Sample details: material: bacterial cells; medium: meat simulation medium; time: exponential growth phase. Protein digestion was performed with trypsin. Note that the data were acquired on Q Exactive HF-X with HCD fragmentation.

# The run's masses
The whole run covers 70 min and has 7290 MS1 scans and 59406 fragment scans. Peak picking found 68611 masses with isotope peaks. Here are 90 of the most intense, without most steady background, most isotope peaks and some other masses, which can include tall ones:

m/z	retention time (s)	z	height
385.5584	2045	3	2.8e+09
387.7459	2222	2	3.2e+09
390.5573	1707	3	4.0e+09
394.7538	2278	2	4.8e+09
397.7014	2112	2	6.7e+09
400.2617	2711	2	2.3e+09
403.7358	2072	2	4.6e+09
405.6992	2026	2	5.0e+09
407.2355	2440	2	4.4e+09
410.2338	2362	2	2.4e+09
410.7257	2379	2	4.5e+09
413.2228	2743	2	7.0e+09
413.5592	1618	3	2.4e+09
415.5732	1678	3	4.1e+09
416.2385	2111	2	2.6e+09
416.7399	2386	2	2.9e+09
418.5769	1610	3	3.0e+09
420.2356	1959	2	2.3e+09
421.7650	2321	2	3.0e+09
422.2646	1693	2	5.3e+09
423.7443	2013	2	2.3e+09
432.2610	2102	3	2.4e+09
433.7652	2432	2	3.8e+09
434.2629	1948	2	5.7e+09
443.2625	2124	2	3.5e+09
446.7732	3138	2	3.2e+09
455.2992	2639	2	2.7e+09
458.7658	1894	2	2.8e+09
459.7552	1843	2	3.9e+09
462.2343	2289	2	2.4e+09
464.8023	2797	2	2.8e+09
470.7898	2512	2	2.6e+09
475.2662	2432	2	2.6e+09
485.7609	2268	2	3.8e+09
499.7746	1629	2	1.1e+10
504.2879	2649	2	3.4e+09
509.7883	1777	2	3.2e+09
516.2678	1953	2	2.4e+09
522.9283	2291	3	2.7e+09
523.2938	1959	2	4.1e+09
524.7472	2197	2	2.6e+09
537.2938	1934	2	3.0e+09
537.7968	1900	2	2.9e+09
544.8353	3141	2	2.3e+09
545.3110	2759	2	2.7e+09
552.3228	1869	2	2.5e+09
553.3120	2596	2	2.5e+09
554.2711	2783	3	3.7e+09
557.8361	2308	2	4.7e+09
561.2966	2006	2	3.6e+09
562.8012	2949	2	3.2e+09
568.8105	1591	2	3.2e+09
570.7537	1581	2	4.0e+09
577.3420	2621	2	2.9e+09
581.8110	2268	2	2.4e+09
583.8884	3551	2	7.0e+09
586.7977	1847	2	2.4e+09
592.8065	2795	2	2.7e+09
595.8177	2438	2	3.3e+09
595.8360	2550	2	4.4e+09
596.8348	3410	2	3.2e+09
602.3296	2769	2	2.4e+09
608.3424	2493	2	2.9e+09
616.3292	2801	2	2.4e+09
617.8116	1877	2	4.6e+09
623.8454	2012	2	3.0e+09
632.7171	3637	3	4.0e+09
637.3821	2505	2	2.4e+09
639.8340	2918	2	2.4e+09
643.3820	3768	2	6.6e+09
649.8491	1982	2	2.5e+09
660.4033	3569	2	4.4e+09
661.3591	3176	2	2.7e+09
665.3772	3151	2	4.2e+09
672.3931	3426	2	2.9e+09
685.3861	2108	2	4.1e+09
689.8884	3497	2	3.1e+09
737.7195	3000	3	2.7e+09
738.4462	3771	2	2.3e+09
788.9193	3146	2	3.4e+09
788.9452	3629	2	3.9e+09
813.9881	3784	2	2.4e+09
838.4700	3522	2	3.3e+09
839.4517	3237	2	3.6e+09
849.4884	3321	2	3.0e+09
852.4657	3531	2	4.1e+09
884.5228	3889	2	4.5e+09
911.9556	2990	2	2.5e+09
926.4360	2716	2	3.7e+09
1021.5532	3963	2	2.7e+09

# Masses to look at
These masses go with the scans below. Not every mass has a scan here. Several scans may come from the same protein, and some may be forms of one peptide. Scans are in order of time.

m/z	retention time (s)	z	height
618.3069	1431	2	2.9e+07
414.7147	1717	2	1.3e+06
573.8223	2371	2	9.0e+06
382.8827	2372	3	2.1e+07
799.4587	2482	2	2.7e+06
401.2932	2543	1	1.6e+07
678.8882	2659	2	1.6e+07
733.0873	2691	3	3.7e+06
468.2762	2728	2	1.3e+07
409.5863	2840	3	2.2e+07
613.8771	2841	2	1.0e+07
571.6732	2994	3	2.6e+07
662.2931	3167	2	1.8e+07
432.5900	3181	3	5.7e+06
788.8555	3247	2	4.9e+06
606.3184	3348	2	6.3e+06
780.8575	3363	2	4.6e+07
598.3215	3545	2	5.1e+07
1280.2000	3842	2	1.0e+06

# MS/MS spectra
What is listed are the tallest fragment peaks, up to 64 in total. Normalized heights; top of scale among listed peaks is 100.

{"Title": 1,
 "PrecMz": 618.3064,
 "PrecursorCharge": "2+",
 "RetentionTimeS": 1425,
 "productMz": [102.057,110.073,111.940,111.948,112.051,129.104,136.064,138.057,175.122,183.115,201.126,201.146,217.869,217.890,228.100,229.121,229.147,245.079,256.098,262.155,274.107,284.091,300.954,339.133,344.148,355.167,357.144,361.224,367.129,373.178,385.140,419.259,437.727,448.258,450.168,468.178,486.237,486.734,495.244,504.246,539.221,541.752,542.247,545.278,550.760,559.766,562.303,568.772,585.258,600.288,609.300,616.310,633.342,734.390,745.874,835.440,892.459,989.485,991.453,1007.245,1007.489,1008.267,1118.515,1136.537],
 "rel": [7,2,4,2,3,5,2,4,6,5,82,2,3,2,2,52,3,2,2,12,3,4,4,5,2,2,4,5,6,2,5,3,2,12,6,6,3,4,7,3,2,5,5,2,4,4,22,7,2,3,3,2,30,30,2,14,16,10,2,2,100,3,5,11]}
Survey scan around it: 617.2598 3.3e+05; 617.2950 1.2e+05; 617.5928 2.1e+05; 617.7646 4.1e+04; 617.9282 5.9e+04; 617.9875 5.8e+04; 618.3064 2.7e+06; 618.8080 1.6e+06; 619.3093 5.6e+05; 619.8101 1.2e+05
Fragment annotation:
  1007.489 y(10)
  201.126 a(2)
  229.121 b(2)
  633.342 y(6)
  734.390 y(7)
  562.303 y(5)
  892.459 y(9)
  835.440 y(8)
  448.258 y(4)
  262.155 y(2)
  1136.537 y(11)
  989.485 y(10)-H2O
  102.057 immonium E
  495.244 y(10)-H2O^2
  568.772 y(11)^2
  175.122 y(1)
  1118.515 y(11)-H2O
  361.224 y(3)
  559.766 y(11)-H2O^2
  274.107 int(N[Deamidated]GT)
  609.300 precursor-H2O^2
  504.246 y(10)^2
  437.727 y(9)-H2O^2
  616.310 y(6)-NH3
  344.148 b(3)
  245.079 int(EN[Deamidated])
  256.098 int(N[Deamidated]GT-H2O)
  585.258 b(6)-H2O
  545.278 y(5)-NH3
Candidates, best first:
1. VEN[Deamidated]GTTANSVSR (99%)
Source protein: AcrB/AcrD/AcrF family protein (CNY62_07945, A0A1D2LEQ3)

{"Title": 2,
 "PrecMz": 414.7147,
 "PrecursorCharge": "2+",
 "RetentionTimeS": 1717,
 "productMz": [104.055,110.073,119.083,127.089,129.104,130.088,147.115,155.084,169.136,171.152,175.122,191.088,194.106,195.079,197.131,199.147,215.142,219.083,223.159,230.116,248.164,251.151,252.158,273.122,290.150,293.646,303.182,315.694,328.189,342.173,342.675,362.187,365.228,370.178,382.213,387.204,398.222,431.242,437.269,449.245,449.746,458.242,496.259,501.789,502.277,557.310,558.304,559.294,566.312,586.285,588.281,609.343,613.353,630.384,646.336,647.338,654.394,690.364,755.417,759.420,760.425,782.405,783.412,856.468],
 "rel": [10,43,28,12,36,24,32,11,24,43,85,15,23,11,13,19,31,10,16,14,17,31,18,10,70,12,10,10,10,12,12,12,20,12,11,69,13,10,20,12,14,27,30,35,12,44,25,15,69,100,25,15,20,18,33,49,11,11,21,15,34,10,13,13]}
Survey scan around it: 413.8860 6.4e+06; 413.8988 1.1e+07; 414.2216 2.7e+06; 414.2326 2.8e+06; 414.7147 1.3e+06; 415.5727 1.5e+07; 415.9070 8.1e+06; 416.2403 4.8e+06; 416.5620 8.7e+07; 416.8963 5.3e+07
Fragment annotation:
  175.122 y(1)
  496.259 y(4)
  609.343 y(5)
  191.088 a(2)
  219.083 b(2)
  104.055 immonium M
Candidates, best first:
1. M[Oxidation]AIGYTR selected as M+1 (25%)
Source protein: AcrB/AcrD/AcrF family protein (CNY62_07945, A0A1D2LEQ3), if the peptide is right

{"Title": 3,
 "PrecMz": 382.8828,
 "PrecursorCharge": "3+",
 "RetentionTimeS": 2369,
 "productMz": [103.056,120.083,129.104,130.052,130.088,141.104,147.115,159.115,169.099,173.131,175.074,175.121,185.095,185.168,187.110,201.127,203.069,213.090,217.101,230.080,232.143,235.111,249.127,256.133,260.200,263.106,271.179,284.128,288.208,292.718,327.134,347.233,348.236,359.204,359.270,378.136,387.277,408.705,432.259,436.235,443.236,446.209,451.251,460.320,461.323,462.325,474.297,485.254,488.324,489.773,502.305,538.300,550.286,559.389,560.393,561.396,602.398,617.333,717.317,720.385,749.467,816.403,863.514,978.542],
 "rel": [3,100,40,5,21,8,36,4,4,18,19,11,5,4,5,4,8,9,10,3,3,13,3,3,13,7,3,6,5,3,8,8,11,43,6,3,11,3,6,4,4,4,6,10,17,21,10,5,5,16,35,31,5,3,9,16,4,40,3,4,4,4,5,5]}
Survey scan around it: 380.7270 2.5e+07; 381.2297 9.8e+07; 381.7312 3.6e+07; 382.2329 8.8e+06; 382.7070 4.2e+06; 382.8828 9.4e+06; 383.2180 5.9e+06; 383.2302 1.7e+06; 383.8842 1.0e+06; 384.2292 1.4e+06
Fragment annotation:
  120.083 immonium F
  359.204 y(9)^3
  129.104 y(1)-H2O
  147.115 y(1)
  538.300 y(9)^2
  130.088 y(1)-NH3
  489.773 y(8)^2
  260.200 y(2)
  474.297 y(4)
  327.134 int(PDN)
  141.104 a(2)
  359.270 y(3)
  284.128 b(3)
  432.259 y(7)^2
  863.514 y(7)
  978.542 y(8)
  602.398 y(5)
  169.099 b(2)
  749.467 y(6)
  256.133 a(3)
Candidates, best first:
1. APDNFKDVLK (99%)
Source protein: AcrB/AcrD/AcrF family protein (CNY62_07945, A0A1D2LEQ3)

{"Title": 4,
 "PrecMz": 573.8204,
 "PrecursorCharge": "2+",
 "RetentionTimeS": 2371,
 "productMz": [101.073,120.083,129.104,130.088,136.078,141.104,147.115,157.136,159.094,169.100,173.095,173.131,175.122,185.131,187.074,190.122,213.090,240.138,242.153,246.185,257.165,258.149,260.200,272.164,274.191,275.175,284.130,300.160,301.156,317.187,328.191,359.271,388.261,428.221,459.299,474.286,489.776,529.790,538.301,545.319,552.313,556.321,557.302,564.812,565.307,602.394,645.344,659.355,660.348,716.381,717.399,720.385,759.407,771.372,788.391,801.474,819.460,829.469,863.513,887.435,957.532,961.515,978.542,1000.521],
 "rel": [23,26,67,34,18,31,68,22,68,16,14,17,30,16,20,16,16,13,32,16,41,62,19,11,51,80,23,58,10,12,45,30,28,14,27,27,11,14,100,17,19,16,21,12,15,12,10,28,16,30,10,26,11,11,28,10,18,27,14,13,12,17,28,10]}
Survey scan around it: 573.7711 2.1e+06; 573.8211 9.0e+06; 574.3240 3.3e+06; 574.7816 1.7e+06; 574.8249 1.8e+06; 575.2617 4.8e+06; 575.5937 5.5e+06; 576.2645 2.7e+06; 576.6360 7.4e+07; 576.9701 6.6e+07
The same neutral mass as scan 3, at another charge and at about the same time. Recurring here: scan 3's y(1), y(2), y(3), y(5), y(7), y(8), y(8)^2 and y(9)^2.
Fragment annotation:
  538.301 y(9)^2
  147.115 y(1)
  129.104 y(1)-H2O
  328.191 int(DVL)
  130.088 y(1)-NH3
  141.104 a(2)
  359.271 y(3)
  978.542 y(8)
  120.083 immonium F
  284.130 b(3)
  260.200 y(2)
  961.515 y(8)-NH3
  169.100 b(2)
  565.307 precursor-NH3^2
  863.513 y(7)
  529.790 y(9)-NH3^2
  887.435 b(8)
  602.394 y(5)
  564.812 precursor-H2O^2
  489.776 y(8)^2
  1000.521 b(9)
Candidates, best first:
1. APDNFKDVLK (99%)
Source protein: AcrB/AcrD/AcrF family protein (CNY62_07945, A0A1D2LEQ3)

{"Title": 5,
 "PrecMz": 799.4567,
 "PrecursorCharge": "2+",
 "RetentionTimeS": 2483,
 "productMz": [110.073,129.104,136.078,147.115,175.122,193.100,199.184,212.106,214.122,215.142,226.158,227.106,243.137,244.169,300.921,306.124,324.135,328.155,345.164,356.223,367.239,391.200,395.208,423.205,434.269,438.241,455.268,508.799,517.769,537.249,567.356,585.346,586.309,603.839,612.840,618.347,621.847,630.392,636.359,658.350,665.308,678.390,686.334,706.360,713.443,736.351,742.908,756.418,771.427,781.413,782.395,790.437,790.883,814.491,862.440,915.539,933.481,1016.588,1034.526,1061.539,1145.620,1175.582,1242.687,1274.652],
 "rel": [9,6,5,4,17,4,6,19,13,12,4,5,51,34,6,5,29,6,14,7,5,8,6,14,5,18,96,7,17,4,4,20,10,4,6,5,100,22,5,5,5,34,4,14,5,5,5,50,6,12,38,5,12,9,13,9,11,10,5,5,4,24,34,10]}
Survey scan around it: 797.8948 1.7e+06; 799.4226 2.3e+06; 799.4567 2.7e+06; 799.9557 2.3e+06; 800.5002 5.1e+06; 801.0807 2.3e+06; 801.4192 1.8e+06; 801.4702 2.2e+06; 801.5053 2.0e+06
Fragment annotation:
  621.847 y(11)^2
  243.137 b(2)
  1242.687 y(11)
  678.390 y(12)^2
  585.346 y(5)
  175.122 y(1)
  215.142 a(2)
  1016.588 y(9)
  915.539 y(8)
  814.491 y(7)
  356.223 b(3)
  508.799 y(9)^2
  328.155 int(PET)
  612.840 y(11)-H2O^2
  713.443 y(6)
  742.908 y(13)^2
  658.350 int(PETTTK)
Candidates, best first:
1. LELPETTTKPVVDR (99%)
Source protein: AcrB/AcrD/AcrF family protein (CNY62_07945, A0A1D2LEQ3)

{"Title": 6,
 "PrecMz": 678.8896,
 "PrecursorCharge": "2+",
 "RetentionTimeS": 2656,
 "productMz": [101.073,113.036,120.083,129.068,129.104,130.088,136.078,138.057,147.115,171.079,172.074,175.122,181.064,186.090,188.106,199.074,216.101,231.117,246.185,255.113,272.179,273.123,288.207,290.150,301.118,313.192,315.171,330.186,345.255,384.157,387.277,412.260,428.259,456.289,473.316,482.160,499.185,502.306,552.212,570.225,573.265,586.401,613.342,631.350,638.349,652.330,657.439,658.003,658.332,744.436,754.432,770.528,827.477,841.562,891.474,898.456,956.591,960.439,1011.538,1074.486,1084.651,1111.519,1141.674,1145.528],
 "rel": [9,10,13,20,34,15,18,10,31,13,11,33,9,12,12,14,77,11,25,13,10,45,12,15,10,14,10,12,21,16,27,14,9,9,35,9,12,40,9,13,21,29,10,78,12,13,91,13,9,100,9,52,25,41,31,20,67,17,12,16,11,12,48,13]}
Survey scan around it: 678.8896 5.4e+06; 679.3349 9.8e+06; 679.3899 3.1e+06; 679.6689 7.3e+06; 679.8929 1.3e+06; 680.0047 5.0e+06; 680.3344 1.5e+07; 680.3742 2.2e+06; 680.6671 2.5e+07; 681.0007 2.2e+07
Fragment annotation:
  657.439 y(6)
  216.101 b(2)
  956.591 y(9)
  770.528 y(7)
  1141.674 y(11)
  273.123 b(3)
  841.562 y(8)
  473.316 y(4)
  129.104 y(1)-H2O
  147.115 y(1)
  586.401 y(5)
  246.185 y(2)
  345.255 y(3)
  384.157 b(4)-NH3
  130.088 y(1)-NH3
  199.074 b(2)-NH3
  412.260 int(AIQV)
  313.192 int(AIQ)
  570.225 b(6)-NH3
  255.113 b(3)-H2O
  186.090 int(GQ)
  188.106 a(2)
  499.185 b(5)-NH3
  172.074 int(NG)
  1084.651 y(10)
  301.118 int(GQD)
  456.289 y(4)-NH3
  101.073 immonium Q
Candidates, best first:
1. TNGQDAIAIQVVK (99%)
Source protein: AcrB/AcrD/AcrF family protein (CNY62_07945, A0A1D2LEQ3)

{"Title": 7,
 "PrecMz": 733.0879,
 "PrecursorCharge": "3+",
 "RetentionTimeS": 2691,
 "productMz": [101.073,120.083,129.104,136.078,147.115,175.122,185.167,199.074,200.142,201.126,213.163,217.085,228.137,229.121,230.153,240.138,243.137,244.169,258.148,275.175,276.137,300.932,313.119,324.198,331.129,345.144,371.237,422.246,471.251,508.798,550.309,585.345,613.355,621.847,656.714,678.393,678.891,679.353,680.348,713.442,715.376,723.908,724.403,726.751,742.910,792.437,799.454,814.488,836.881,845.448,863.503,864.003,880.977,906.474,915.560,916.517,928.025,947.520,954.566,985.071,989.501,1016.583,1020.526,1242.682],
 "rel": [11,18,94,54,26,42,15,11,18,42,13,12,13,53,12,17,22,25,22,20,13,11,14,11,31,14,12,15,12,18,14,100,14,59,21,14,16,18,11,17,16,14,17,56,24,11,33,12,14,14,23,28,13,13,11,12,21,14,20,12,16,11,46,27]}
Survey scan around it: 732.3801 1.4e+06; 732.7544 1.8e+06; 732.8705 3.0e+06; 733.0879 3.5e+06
Fragment annotation:
  585.345 y(5)
  621.847 y(11)^2
  726.751 precursor-H2O^3
  229.121 b(2)
  175.122 y(1)
  201.126 a(2)
  799.454 y(14)^2
  864.003 y(15)^2 isotope
  1242.682 y(11)
  742.910 y(13)^2
  863.503 y(15)^2
  243.137 int(IE)
  258.148 int(EK)
  656.714 y(17)^3
  928.025 y(16)^2
  954.566 b(8)
  508.798 y(9)^2
  713.442 y(6)
  240.138 int(EK-H2O)
  678.891 y(12)^2 isotope
  185.167 int(VI-CO)
  678.393 y(12)^2
  213.163 int(VI)
  371.237 int(IEK)
  814.488 y(7)
  471.251 b(4)
  230.153 int(TK)
  1016.583 y(9)
  324.198 b(3)-H2O
Candidates, best first:
1. EVIEKLELPETTTKPVVDR selected as M+1 (99%)
Source protein: AcrB/AcrD/AcrF family protein (CNY62_07945, A0A1D2LEQ3)

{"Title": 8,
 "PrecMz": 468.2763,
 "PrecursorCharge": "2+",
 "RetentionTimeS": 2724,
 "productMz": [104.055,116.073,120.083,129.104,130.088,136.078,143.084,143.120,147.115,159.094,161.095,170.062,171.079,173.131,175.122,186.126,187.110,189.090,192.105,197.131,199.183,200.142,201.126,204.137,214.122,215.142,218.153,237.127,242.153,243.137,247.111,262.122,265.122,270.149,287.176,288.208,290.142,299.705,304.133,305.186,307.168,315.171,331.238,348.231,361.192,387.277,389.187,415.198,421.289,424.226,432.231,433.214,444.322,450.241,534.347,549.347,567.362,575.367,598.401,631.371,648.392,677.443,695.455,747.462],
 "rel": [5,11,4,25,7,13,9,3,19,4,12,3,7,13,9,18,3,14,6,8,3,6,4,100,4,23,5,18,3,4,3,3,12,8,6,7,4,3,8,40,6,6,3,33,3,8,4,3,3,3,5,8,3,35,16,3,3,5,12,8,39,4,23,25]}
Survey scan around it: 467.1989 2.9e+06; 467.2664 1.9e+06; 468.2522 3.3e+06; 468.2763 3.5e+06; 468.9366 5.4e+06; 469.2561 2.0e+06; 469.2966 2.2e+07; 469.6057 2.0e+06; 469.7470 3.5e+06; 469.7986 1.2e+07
Fragment annotation:
  648.392 y(5)
  747.462 y(6)
  534.347 y(4)
  189.090 b(2)
  161.095 a(2)
  175.122 y(1)
  270.149 b(3)-H2O
  387.277 y(3)
  631.371 y(5)-NH3
  171.079 b(2)-H2O
  288.208 y(2)
  315.171 int(TVN)
  120.083 immonium F
  361.192 int(VNF)
Candidates, best first:
1. STVNFVLR (99%)
Source protein: AcrB/AcrD/AcrF family protein (CNY62_07945, A0A1D2LEQ3)

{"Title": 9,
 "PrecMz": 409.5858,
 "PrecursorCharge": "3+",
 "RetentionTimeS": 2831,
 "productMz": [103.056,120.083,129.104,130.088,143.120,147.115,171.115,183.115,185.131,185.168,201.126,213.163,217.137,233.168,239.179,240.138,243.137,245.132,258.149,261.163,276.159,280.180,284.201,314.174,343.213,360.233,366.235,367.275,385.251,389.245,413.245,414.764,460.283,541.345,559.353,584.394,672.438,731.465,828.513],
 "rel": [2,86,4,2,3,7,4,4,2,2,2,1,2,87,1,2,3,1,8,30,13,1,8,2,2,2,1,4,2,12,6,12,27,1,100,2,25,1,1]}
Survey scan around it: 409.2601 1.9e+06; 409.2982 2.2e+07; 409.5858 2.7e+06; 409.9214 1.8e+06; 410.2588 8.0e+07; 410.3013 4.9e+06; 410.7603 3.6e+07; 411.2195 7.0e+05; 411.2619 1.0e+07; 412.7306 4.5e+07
Fragment annotation:
  120.083 immonium F
  414.764 y(7)^2
  584.394 y(5)
  201.126 a(2)
  343.213 y(3)
  828.513 y(7)
  731.465 y(6)
  366.235 y(6)^2
Candidates, best first:
1. EVAVPFLKPAR (90%)
Source protein: Uncharacterized protein (CNY62_07170, A0A1D2LSZ7)
Probable second peptide in the scan: FLVALEK (2+), giving y(1) 147.115, b(2) 261.163, y(2) 276.159, b(3) 360.233, y(3) 389.245, y(4) 460.283, y(5) 559.353, y(6) 672.438

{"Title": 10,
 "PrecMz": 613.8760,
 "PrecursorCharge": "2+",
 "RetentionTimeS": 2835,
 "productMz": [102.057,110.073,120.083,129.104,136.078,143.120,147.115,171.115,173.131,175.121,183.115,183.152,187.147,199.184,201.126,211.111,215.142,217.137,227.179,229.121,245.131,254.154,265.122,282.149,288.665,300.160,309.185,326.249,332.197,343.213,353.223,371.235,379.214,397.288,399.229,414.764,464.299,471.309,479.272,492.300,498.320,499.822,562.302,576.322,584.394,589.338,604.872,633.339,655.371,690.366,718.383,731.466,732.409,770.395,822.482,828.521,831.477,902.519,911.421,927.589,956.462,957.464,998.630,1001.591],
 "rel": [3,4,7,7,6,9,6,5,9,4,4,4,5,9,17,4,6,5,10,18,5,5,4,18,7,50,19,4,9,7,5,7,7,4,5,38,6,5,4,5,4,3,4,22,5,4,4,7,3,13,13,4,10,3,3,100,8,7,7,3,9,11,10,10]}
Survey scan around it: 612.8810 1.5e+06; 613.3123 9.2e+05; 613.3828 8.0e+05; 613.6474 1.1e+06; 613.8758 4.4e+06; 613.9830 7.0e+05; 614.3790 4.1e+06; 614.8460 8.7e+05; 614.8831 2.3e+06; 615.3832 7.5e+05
Same neutral mass as scan 9, in a different charge state and at about the same time. The peaks in common include scan 9's y(3), y(5), y(6), y(7) and y(7)^2.
Fragment annotation:
  828.521 y(7)
  300.160 b(3)
  414.764 y(7)^2
  282.149 b(3)-H2O
  229.121 b(2)
  201.126 a(2)
  998.630 y(9)
  143.120 int(VA-CO)
  120.083 immonium F
  343.213 y(3)
  371.235 a(4)
  464.299 y(8)^2
  171.115 int(VA)
  471.309 y(4)
  217.137 int(PF-CO)
  245.131 int(PF)
  584.394 y(5)
  399.229 b(4)
  731.466 y(6)
  175.121 y(1)
  604.872 precursor-H2O^2
  211.111 b(2)-H2O
  102.057 a(1)
  927.589 y(8)
  499.822 y(9)^2
Candidates, best first:
1. EVAVPFLKPAR (99%)
Source protein: Uncharacterized protein (CNY62_07170, A0A1D2LSZ7)

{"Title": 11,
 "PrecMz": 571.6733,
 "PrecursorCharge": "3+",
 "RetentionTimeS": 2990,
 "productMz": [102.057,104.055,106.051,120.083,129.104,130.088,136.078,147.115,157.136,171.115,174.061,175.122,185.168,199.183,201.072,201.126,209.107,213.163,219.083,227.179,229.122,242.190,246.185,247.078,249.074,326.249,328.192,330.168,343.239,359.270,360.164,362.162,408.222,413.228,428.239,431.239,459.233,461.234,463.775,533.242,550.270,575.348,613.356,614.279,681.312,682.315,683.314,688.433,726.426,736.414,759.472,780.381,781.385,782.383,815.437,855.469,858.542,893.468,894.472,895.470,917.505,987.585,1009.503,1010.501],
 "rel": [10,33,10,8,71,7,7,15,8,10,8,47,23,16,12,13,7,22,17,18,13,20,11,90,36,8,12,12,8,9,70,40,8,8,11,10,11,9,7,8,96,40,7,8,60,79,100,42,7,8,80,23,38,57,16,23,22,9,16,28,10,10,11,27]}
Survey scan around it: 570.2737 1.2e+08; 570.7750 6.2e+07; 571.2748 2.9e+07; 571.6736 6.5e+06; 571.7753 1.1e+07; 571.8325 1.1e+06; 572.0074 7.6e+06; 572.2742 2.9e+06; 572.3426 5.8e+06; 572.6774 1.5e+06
Fragment annotation:
  759.472 y(7)
  129.104 y(1)-H2O
  688.433 y(6)
  575.348 y(5)
  855.469 b(8)
  858.542 y(8)
  242.190 b(2)
  147.115 y(1)
  428.239 b(8)^2
  246.185 y(2)
  102.057 immonium E
  987.585 y(9)
  359.270 y(3)
  736.414 y(14)^2
  343.239 b(3)
  613.356 b(12)^2
  130.088 y(1)-NH3
  726.426 b(7)
Candidates, best first:
1. IKTPTGQEVALSELVK (99%)
Source protein: AcrB/AcrD/AcrF family protein (CNY62_07945, A0A1D2LEQ3)
Probable second peptide in the scan: MDLVMPYDR (2+), giving y(1) 175.122, b(2) 247.078, b(3) 360.164, b(4) 459.233, y(4) 550.270, y(5) 681.312, y(6) 780.381, y(7) 893.468

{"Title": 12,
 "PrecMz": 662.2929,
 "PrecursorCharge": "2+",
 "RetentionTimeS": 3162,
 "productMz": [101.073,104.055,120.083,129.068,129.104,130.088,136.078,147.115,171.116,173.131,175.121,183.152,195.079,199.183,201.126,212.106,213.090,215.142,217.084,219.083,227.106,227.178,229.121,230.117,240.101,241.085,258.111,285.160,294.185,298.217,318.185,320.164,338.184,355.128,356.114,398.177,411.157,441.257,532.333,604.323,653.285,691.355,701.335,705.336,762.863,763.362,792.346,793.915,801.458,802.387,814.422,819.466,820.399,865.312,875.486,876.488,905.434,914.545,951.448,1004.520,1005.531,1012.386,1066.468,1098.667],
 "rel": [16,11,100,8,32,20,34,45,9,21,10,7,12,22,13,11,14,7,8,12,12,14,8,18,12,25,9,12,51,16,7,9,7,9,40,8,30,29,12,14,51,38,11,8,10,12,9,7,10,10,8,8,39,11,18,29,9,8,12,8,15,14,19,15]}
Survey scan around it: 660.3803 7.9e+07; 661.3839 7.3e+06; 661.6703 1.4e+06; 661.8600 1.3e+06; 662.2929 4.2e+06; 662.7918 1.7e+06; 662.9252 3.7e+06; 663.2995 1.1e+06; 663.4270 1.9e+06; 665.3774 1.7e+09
Fragment annotation:
  120.083 immonium F
  294.185 y(2)
  653.285 precursor-H2O^2
  147.115 y(1)
  356.114 b(3)-NH3
  820.399 y(6)
  691.355 y(5)
  136.078 immonium Y
  129.104 y(1)-H2O
  441.257 y(3)
  241.085 b(2)-NH3
  130.088 y(1)-NH3
  1066.468 y(8)
  230.117 a(2)
  101.073 a(1)
  1012.386 b(8)-H2O
  604.323 y(4)
  951.448 y(7)
  240.101 b(2)-H2O
  865.312 b(7)-H2O
  104.055 immonium M
  802.387 y(6)-H2O
  355.128 b(3)-H2O
  258.111 b(2)
  217.084 int(ES)
  398.177 int(SYF)
Candidates, best first:
1. QEDMESYFFK (99%)
Source protein: Uncharacterized protein (CNY62_07170, A0A1D2LSZ7)
Probable second peptide in the scan: IIALIEQQGIVK (2+), giving b(2) 227.178, b(3) 298.217, y(7) 801.458, y(8) 914.545, y(10) 1098.667

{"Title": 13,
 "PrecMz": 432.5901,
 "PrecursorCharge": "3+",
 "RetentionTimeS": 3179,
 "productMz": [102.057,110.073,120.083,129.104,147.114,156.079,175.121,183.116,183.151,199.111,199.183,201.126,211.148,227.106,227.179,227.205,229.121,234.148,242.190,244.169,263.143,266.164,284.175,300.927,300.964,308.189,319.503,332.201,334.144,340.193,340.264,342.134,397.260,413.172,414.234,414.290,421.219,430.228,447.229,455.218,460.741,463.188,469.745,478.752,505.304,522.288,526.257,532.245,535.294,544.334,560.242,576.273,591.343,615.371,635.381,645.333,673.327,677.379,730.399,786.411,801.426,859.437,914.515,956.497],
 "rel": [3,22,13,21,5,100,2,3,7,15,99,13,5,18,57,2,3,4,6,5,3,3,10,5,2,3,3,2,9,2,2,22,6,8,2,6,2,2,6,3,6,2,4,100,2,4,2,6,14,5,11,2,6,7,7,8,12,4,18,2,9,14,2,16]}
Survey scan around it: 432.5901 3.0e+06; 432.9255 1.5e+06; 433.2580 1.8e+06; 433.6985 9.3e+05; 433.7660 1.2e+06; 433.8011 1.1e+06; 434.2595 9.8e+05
Fragment annotation:
  156.079 y(1)
  478.752 y(8)^2
  199.183 a(2)
  227.179 b(2)
  110.073 immonium H
  342.134 int(PED)
  730.399 y(6)
  227.106 int(PE)
  956.497 y(8)
  199.111 int(PE-CO)
  535.294 y(9)^2
  859.437 y(7)
  120.083 immonium F
  673.327 int(PEDAFL)
  560.242 int(PEDAF)
  284.175 y(2)
  334.144 int(DAF)
  413.172 int(PEDA)
  183.151 int(LP-CO)
  615.371 y(5)
  397.260 y(3)
  447.229 int(DAFL)
  242.190 int(LK)
  544.334 y(4)
  211.148 int(LP)
  469.745 y(8)-H2O^2
  308.189 y(5)^2
  455.218 int(LPED)
  319.503 y(8)^3
  266.164 y(2)-H2O
  102.057 immonium E
  340.193 int(LPE)
  421.219 y(7)-H2O^2
  340.264 b(3)
  430.228 y(7)^2
  332.201 int(AFL)
  463.188 int(EDAF)
Candidates, best first:
1. ILLPEDAFLKH (99%)
Source protein: Lrp/AsnC family transcriptional regulator (CNY62_03575, A0A1D2L2M8)

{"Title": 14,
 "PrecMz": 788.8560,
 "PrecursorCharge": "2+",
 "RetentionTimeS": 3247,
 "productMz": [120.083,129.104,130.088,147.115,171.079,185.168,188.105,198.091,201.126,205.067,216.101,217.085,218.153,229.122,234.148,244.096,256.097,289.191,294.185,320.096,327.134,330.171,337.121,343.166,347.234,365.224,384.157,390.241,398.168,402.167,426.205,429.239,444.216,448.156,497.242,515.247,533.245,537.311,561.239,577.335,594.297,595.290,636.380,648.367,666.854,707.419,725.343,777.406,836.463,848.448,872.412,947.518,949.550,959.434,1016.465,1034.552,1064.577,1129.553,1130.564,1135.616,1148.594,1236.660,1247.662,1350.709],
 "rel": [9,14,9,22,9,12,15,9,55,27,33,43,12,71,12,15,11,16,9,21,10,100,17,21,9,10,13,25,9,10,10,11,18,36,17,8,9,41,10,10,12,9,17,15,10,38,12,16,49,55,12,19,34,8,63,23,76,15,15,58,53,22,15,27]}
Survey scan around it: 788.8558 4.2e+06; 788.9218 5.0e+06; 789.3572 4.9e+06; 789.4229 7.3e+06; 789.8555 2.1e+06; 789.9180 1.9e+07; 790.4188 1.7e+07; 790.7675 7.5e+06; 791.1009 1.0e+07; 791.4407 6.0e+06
Fragment annotation:
  1016.465 y(9)
  448.156 b(4)
  205.067 b(2)
  147.115 y(1)
  320.096 b(3)
  497.242 b(5)-CH4SO
  1130.564 y(10) isotope
  1129.553 y(10)
  129.104 y(1)-H2O
  384.157 b(4)-CH4SO
  594.297 y(5)
  872.412 y(7)
  725.343 y(6)
  256.097 b(3)-CH4SO
  365.224 y(3)
  561.239 b(5)
  120.083 immonium F
  533.245 a(5)
  294.185 y(2)
  130.088 y(1)-NH3
Candidates, best first:
1. M[Oxidation]GDQIGSFMNDAFK (99%)
Source protein: Uncharacterized protein (CNY62_07170, A0A1D2LSZ7)
Probable second peptide in the scan: TDLVNSVAEATELSK (2+), giving b(2) 217.085, y(2) 234.148, b(3) 330.171, y(3) 347.234, b(4) 429.239, y(6) 648.367, y(7) 777.406, y(8) 848.448, y(9) 947.518, y(10) 1034.552, y(11) 1148.594, y(12) 1247.662

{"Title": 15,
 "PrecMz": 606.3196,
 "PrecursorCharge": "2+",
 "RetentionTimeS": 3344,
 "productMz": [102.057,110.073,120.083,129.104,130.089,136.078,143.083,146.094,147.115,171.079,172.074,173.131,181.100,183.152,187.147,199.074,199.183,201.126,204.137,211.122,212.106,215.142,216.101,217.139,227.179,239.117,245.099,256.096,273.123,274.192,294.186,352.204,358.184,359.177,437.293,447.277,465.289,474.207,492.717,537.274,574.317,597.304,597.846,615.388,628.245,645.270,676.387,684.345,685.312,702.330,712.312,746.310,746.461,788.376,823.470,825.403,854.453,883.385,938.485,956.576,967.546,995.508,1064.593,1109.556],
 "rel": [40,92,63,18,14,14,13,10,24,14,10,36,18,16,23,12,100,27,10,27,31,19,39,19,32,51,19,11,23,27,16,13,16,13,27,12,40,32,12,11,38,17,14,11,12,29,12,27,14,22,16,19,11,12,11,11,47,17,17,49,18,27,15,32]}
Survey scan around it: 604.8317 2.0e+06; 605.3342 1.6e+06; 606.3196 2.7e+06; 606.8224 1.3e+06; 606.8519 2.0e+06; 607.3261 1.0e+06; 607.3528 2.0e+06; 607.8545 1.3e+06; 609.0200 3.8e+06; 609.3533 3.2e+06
Fragment annotation:
  120.083 immonium F
  854.453 y(7)
  102.057 immonium E
  574.317 precursor-CH4SO^2
  684.345 y(5)
  147.115 y(1)
  245.099 b(2)
  129.104 y(1)-H2O
  967.546 y(8)
  181.100 b(2)-CH4SO
  358.184 b(3)
  294.186 b(3)-CH4SO
  1064.593 y(9)
  130.089 y(1)-NH3
  537.274 y(4)
Candidates, best first:
1. M[Oxidation]PLGIFNFEK (98%)
Source protein: AcrB/AcrD/AcrF family protein (CNY62_07945, A0A1D2LEQ3)

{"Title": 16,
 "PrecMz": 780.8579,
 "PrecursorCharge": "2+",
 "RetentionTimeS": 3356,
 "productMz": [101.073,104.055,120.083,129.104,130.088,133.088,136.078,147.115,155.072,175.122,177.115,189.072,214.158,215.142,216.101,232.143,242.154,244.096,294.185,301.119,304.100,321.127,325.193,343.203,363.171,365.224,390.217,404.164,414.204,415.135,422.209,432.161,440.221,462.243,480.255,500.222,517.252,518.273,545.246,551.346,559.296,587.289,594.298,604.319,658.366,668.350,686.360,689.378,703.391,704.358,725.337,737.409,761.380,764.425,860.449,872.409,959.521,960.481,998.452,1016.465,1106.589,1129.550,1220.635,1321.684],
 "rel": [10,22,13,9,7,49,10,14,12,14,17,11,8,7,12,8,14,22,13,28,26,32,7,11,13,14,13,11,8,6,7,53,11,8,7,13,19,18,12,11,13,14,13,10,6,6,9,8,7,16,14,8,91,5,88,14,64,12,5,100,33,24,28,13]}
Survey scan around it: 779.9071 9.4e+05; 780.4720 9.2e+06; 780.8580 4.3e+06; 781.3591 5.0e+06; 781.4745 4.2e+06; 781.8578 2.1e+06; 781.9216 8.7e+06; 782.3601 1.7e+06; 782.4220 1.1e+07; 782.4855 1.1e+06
Against scan 14, this peptide measures about 16.00 Da lighter. Recurring here: scan 14's y(1), y(2), y(3), y(5), y(6), y(7), y(9) and y(10). Shifted by that mass: scan 14's b(2) to 189.072, b(3) to 304.100, b(4) to 432.161, b(5) to 545.246.
Fragment annotation:
  1016.465 y(9)
  432.161 b(4)
  301.119 int(GDQ)
  304.100 b(3)
  1129.550 y(10)
  104.055 immonium M
  517.252 a(5)
  725.337 y(6)
  872.409 y(7)
  365.224 y(3)
  147.115 y(1)
  500.222 y(9)-NH3^2
  594.298 y(5)
  294.185 y(2)
  120.083 immonium F
  545.246 b(5)
  189.072 b(2)
  404.164 a(4)
  101.073 immonium Q
  129.104 y(1)-H2O
  414.204 int(GDQI)
  462.243 y(4)-H2O
  480.255 y(4)
  130.088 y(1)-NH3
  415.135 b(4)-NH3
  998.452 y(9)-H2O
Candidates, best first:
1. MGDQIGSFMNDAFK (99%)
Source protein: Uncharacterized protein (CNY62_07170, A0A1D2LSZ7)

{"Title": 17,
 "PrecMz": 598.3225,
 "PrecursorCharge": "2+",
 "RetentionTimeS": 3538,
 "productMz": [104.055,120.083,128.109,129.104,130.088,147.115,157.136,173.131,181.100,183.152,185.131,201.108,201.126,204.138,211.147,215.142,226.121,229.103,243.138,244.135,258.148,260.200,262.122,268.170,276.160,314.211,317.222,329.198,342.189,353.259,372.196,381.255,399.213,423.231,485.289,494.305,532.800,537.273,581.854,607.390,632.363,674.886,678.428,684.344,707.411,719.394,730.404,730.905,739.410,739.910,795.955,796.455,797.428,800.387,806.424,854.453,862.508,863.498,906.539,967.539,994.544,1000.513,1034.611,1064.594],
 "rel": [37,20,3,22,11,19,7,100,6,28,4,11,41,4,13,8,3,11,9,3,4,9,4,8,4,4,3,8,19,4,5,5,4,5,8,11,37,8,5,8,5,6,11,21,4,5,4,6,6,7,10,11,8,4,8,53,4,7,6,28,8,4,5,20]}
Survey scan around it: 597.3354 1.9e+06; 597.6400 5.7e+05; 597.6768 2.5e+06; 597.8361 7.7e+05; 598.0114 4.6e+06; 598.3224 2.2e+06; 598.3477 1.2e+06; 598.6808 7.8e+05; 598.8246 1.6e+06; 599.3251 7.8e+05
Relative to scan 15, the neutral mass is about 15.99 Da lighter. Recurring here: that scan's y(1), y(4), y(5), y(7), y(8) and y(9). Moved by the same mass: that scan's b(2) to 229.103, b(3) to 342.189.
Fragment annotation:
  854.453 y(7)
  104.055 immonium M
  532.800 y(9)^2
  967.539 y(8)
  183.152 int(PL-CO)
  129.104 y(1)-H2O
  684.344 y(5)
  120.083 immonium F
  1064.594 y(9)
  147.115 y(1)
  342.189 b(3)
  211.147 int(PL)
  229.103 b(2)
  130.088 y(1)-NH3
  201.108 a(2)
  537.273 y(4)
  268.170 int(PLG)
  797.428 y(6)
  423.231 y(3)
  381.255 int(PLGI)
  262.122 int(FN)
  258.148 y(2)-H2O
  399.213 b(4)
  276.160 y(2)
Candidates, best first:
1. MPLGIFNFEK (99%)
Source protein: AcrB/AcrD/AcrF family protein (CNY62_07945, A0A1D2LEQ3)
Probable second peptide in the scan: SLLEADKQDLALSFLK (3+), giving b(2) 201.126, y(2) 260.200, b(3) 314.211, y(4) 494.305, y(5) 607.390, y(6) 678.428, y(8) 906.539, b(9) 1000.513

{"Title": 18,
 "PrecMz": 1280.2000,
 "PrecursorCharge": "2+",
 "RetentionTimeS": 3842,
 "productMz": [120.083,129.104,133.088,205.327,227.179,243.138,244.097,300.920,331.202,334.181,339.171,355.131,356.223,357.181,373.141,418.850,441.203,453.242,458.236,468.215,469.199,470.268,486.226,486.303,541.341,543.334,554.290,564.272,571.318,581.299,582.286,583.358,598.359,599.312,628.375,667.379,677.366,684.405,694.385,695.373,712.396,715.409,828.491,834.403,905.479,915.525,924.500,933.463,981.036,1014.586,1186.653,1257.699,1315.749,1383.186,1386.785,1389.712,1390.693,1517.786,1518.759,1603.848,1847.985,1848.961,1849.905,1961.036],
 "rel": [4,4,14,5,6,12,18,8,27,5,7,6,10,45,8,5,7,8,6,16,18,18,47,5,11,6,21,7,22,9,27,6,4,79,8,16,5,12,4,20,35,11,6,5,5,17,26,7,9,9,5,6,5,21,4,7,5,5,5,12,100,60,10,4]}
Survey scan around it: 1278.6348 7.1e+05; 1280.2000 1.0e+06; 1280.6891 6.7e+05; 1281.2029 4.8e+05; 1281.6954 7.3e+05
Fragment annotation:
  1847.985 y(18)
  599.312 b(5)
  486.226 b(4)
  357.181 b(3)
  712.396 b(6)
  582.286 b(5)-NH3
  331.202 y(3)
  924.500 y(18)^2
  571.318 a(5)
  695.373 b(6)-NH3
  470.268 int(NELI)
  244.097 int(EN)
  469.199 b(4)-NH3
  915.525 y(9)
  468.215 b(4)-H2O
  1603.848 y(16)
  243.138 b(2)
  684.405 a(6)
  541.341 y(5)
  715.409 y(7)
  356.223 int(ELI)
  981.036 y(19)^2
  1014.586 y(10)
  581.299 b(5)-H2O
  628.375 y(6)
  373.141 int(ENE)
  339.171 b(3)-H2O
  828.491 y(8)
  227.179 int(LI)
  355.131 int(ENE-H2O)
  1315.749 y(13)
  120.083 immonium F
  129.104 y(1)-H2O
  694.385 b(6)-H2O
  1386.785 y(14)
  1961.036 y(19)
Candidates, best first:
1. LENELIPFGC[Carbamidomethyl]ASTLVSLSSPIPSK (90%)
Source protein: Lrp/AsnC family transcriptional regulator (CNY62_03575, A0A1D2L2M8)

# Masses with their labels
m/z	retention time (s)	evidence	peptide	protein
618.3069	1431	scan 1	VEN[Deamidated]GTTANSVSR	AcrB/AcrD/AcrF family protein (A0A1D2LEQ3)
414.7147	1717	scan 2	M[Oxidation]AIGYTR selected as M+1 (only a guess)	AcrB/AcrD/AcrF family protein (A0A1D2LEQ3), if the peptide is right
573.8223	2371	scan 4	APDNFKDVLK	AcrB/AcrD/AcrF family protein (A0A1D2LEQ3)
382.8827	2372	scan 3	APDNFKDVLK	AcrB/AcrD/AcrF family protein (A0A1D2LEQ3)
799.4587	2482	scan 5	LELPETTTKPVVDR	AcrB/AcrD/AcrF family protein (A0A1D2LEQ3)
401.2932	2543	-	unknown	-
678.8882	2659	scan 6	TNGQDAIAIQVVK	AcrB/AcrD/AcrF family protein (A0A1D2LEQ3)
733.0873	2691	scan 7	EVIEKLELPETTTKPVVDR selected as M+1	AcrB/AcrD/AcrF family protein (A0A1D2LEQ3)
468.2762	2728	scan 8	STVNFVLR	AcrB/AcrD/AcrF family protein (A0A1D2LEQ3)
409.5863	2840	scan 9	EVAVPFLKPAR	Uncharacterized protein (A0A1D2LSZ7)
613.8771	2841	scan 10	EVAVPFLKPAR	Uncharacterized protein (A0A1D2LSZ7)
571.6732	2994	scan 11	IKTPTGQEVALSELVK	AcrB/AcrD/AcrF family protein (A0A1D2LEQ3)
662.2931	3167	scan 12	QEDMESYFFK	Uncharacterized protein (A0A1D2LSZ7)
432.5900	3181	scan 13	ILLPEDAFLKH	Lrp/AsnC family transcriptional regulator (A0A1D2L2M8)
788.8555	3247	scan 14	M[Oxidation]GDQIGSFMNDAFK	Uncharacterized protein (A0A1D2LSZ7)
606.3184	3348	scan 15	M[Oxidation]PLGIFNFEK	AcrB/AcrD/AcrF family protein (A0A1D2LEQ3)
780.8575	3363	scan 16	MGDQIGSFMNDAFK	Uncharacterized protein (A0A1D2LSZ7)
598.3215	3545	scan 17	MPLGIFNFEK	AcrB/AcrD/AcrF family protein (A0A1D2LEQ3)
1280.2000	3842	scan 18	LENELIPFGC[Carbamidomethyl]ASTLVSLSSPIPSK	Lrp/AsnC family transcriptional regulator (A0A1D2L2M8)

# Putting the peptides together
- Scans 1, 3, 4, 5, 6, 7, 8, 11, 15 and 17: 8 peptides of AcrB/AcrD/AcrF family protein (CNY62_07945, A0A1D2LEQ3). These scans cover residues 3-10, 111-129, 213-222, 286-298, 765-774 and 777-804 of its 1028 residues. Scan 2 may belong here too.
- Scans 9, 10, 12, 14 and 16: 3 peptides of Uncharacterized protein (CNY62_07170, A0A1D2LSZ7). These scans cover residues 95-108, 112-122 and 170-179 of its 392 residues.
- Scans 13 and 18: 2 peptides of Lrp/AsnC family transcriptional regulator (CNY62_03575, A0A1D2L2M8). These scans cover residues 114-148 of its 148 residues.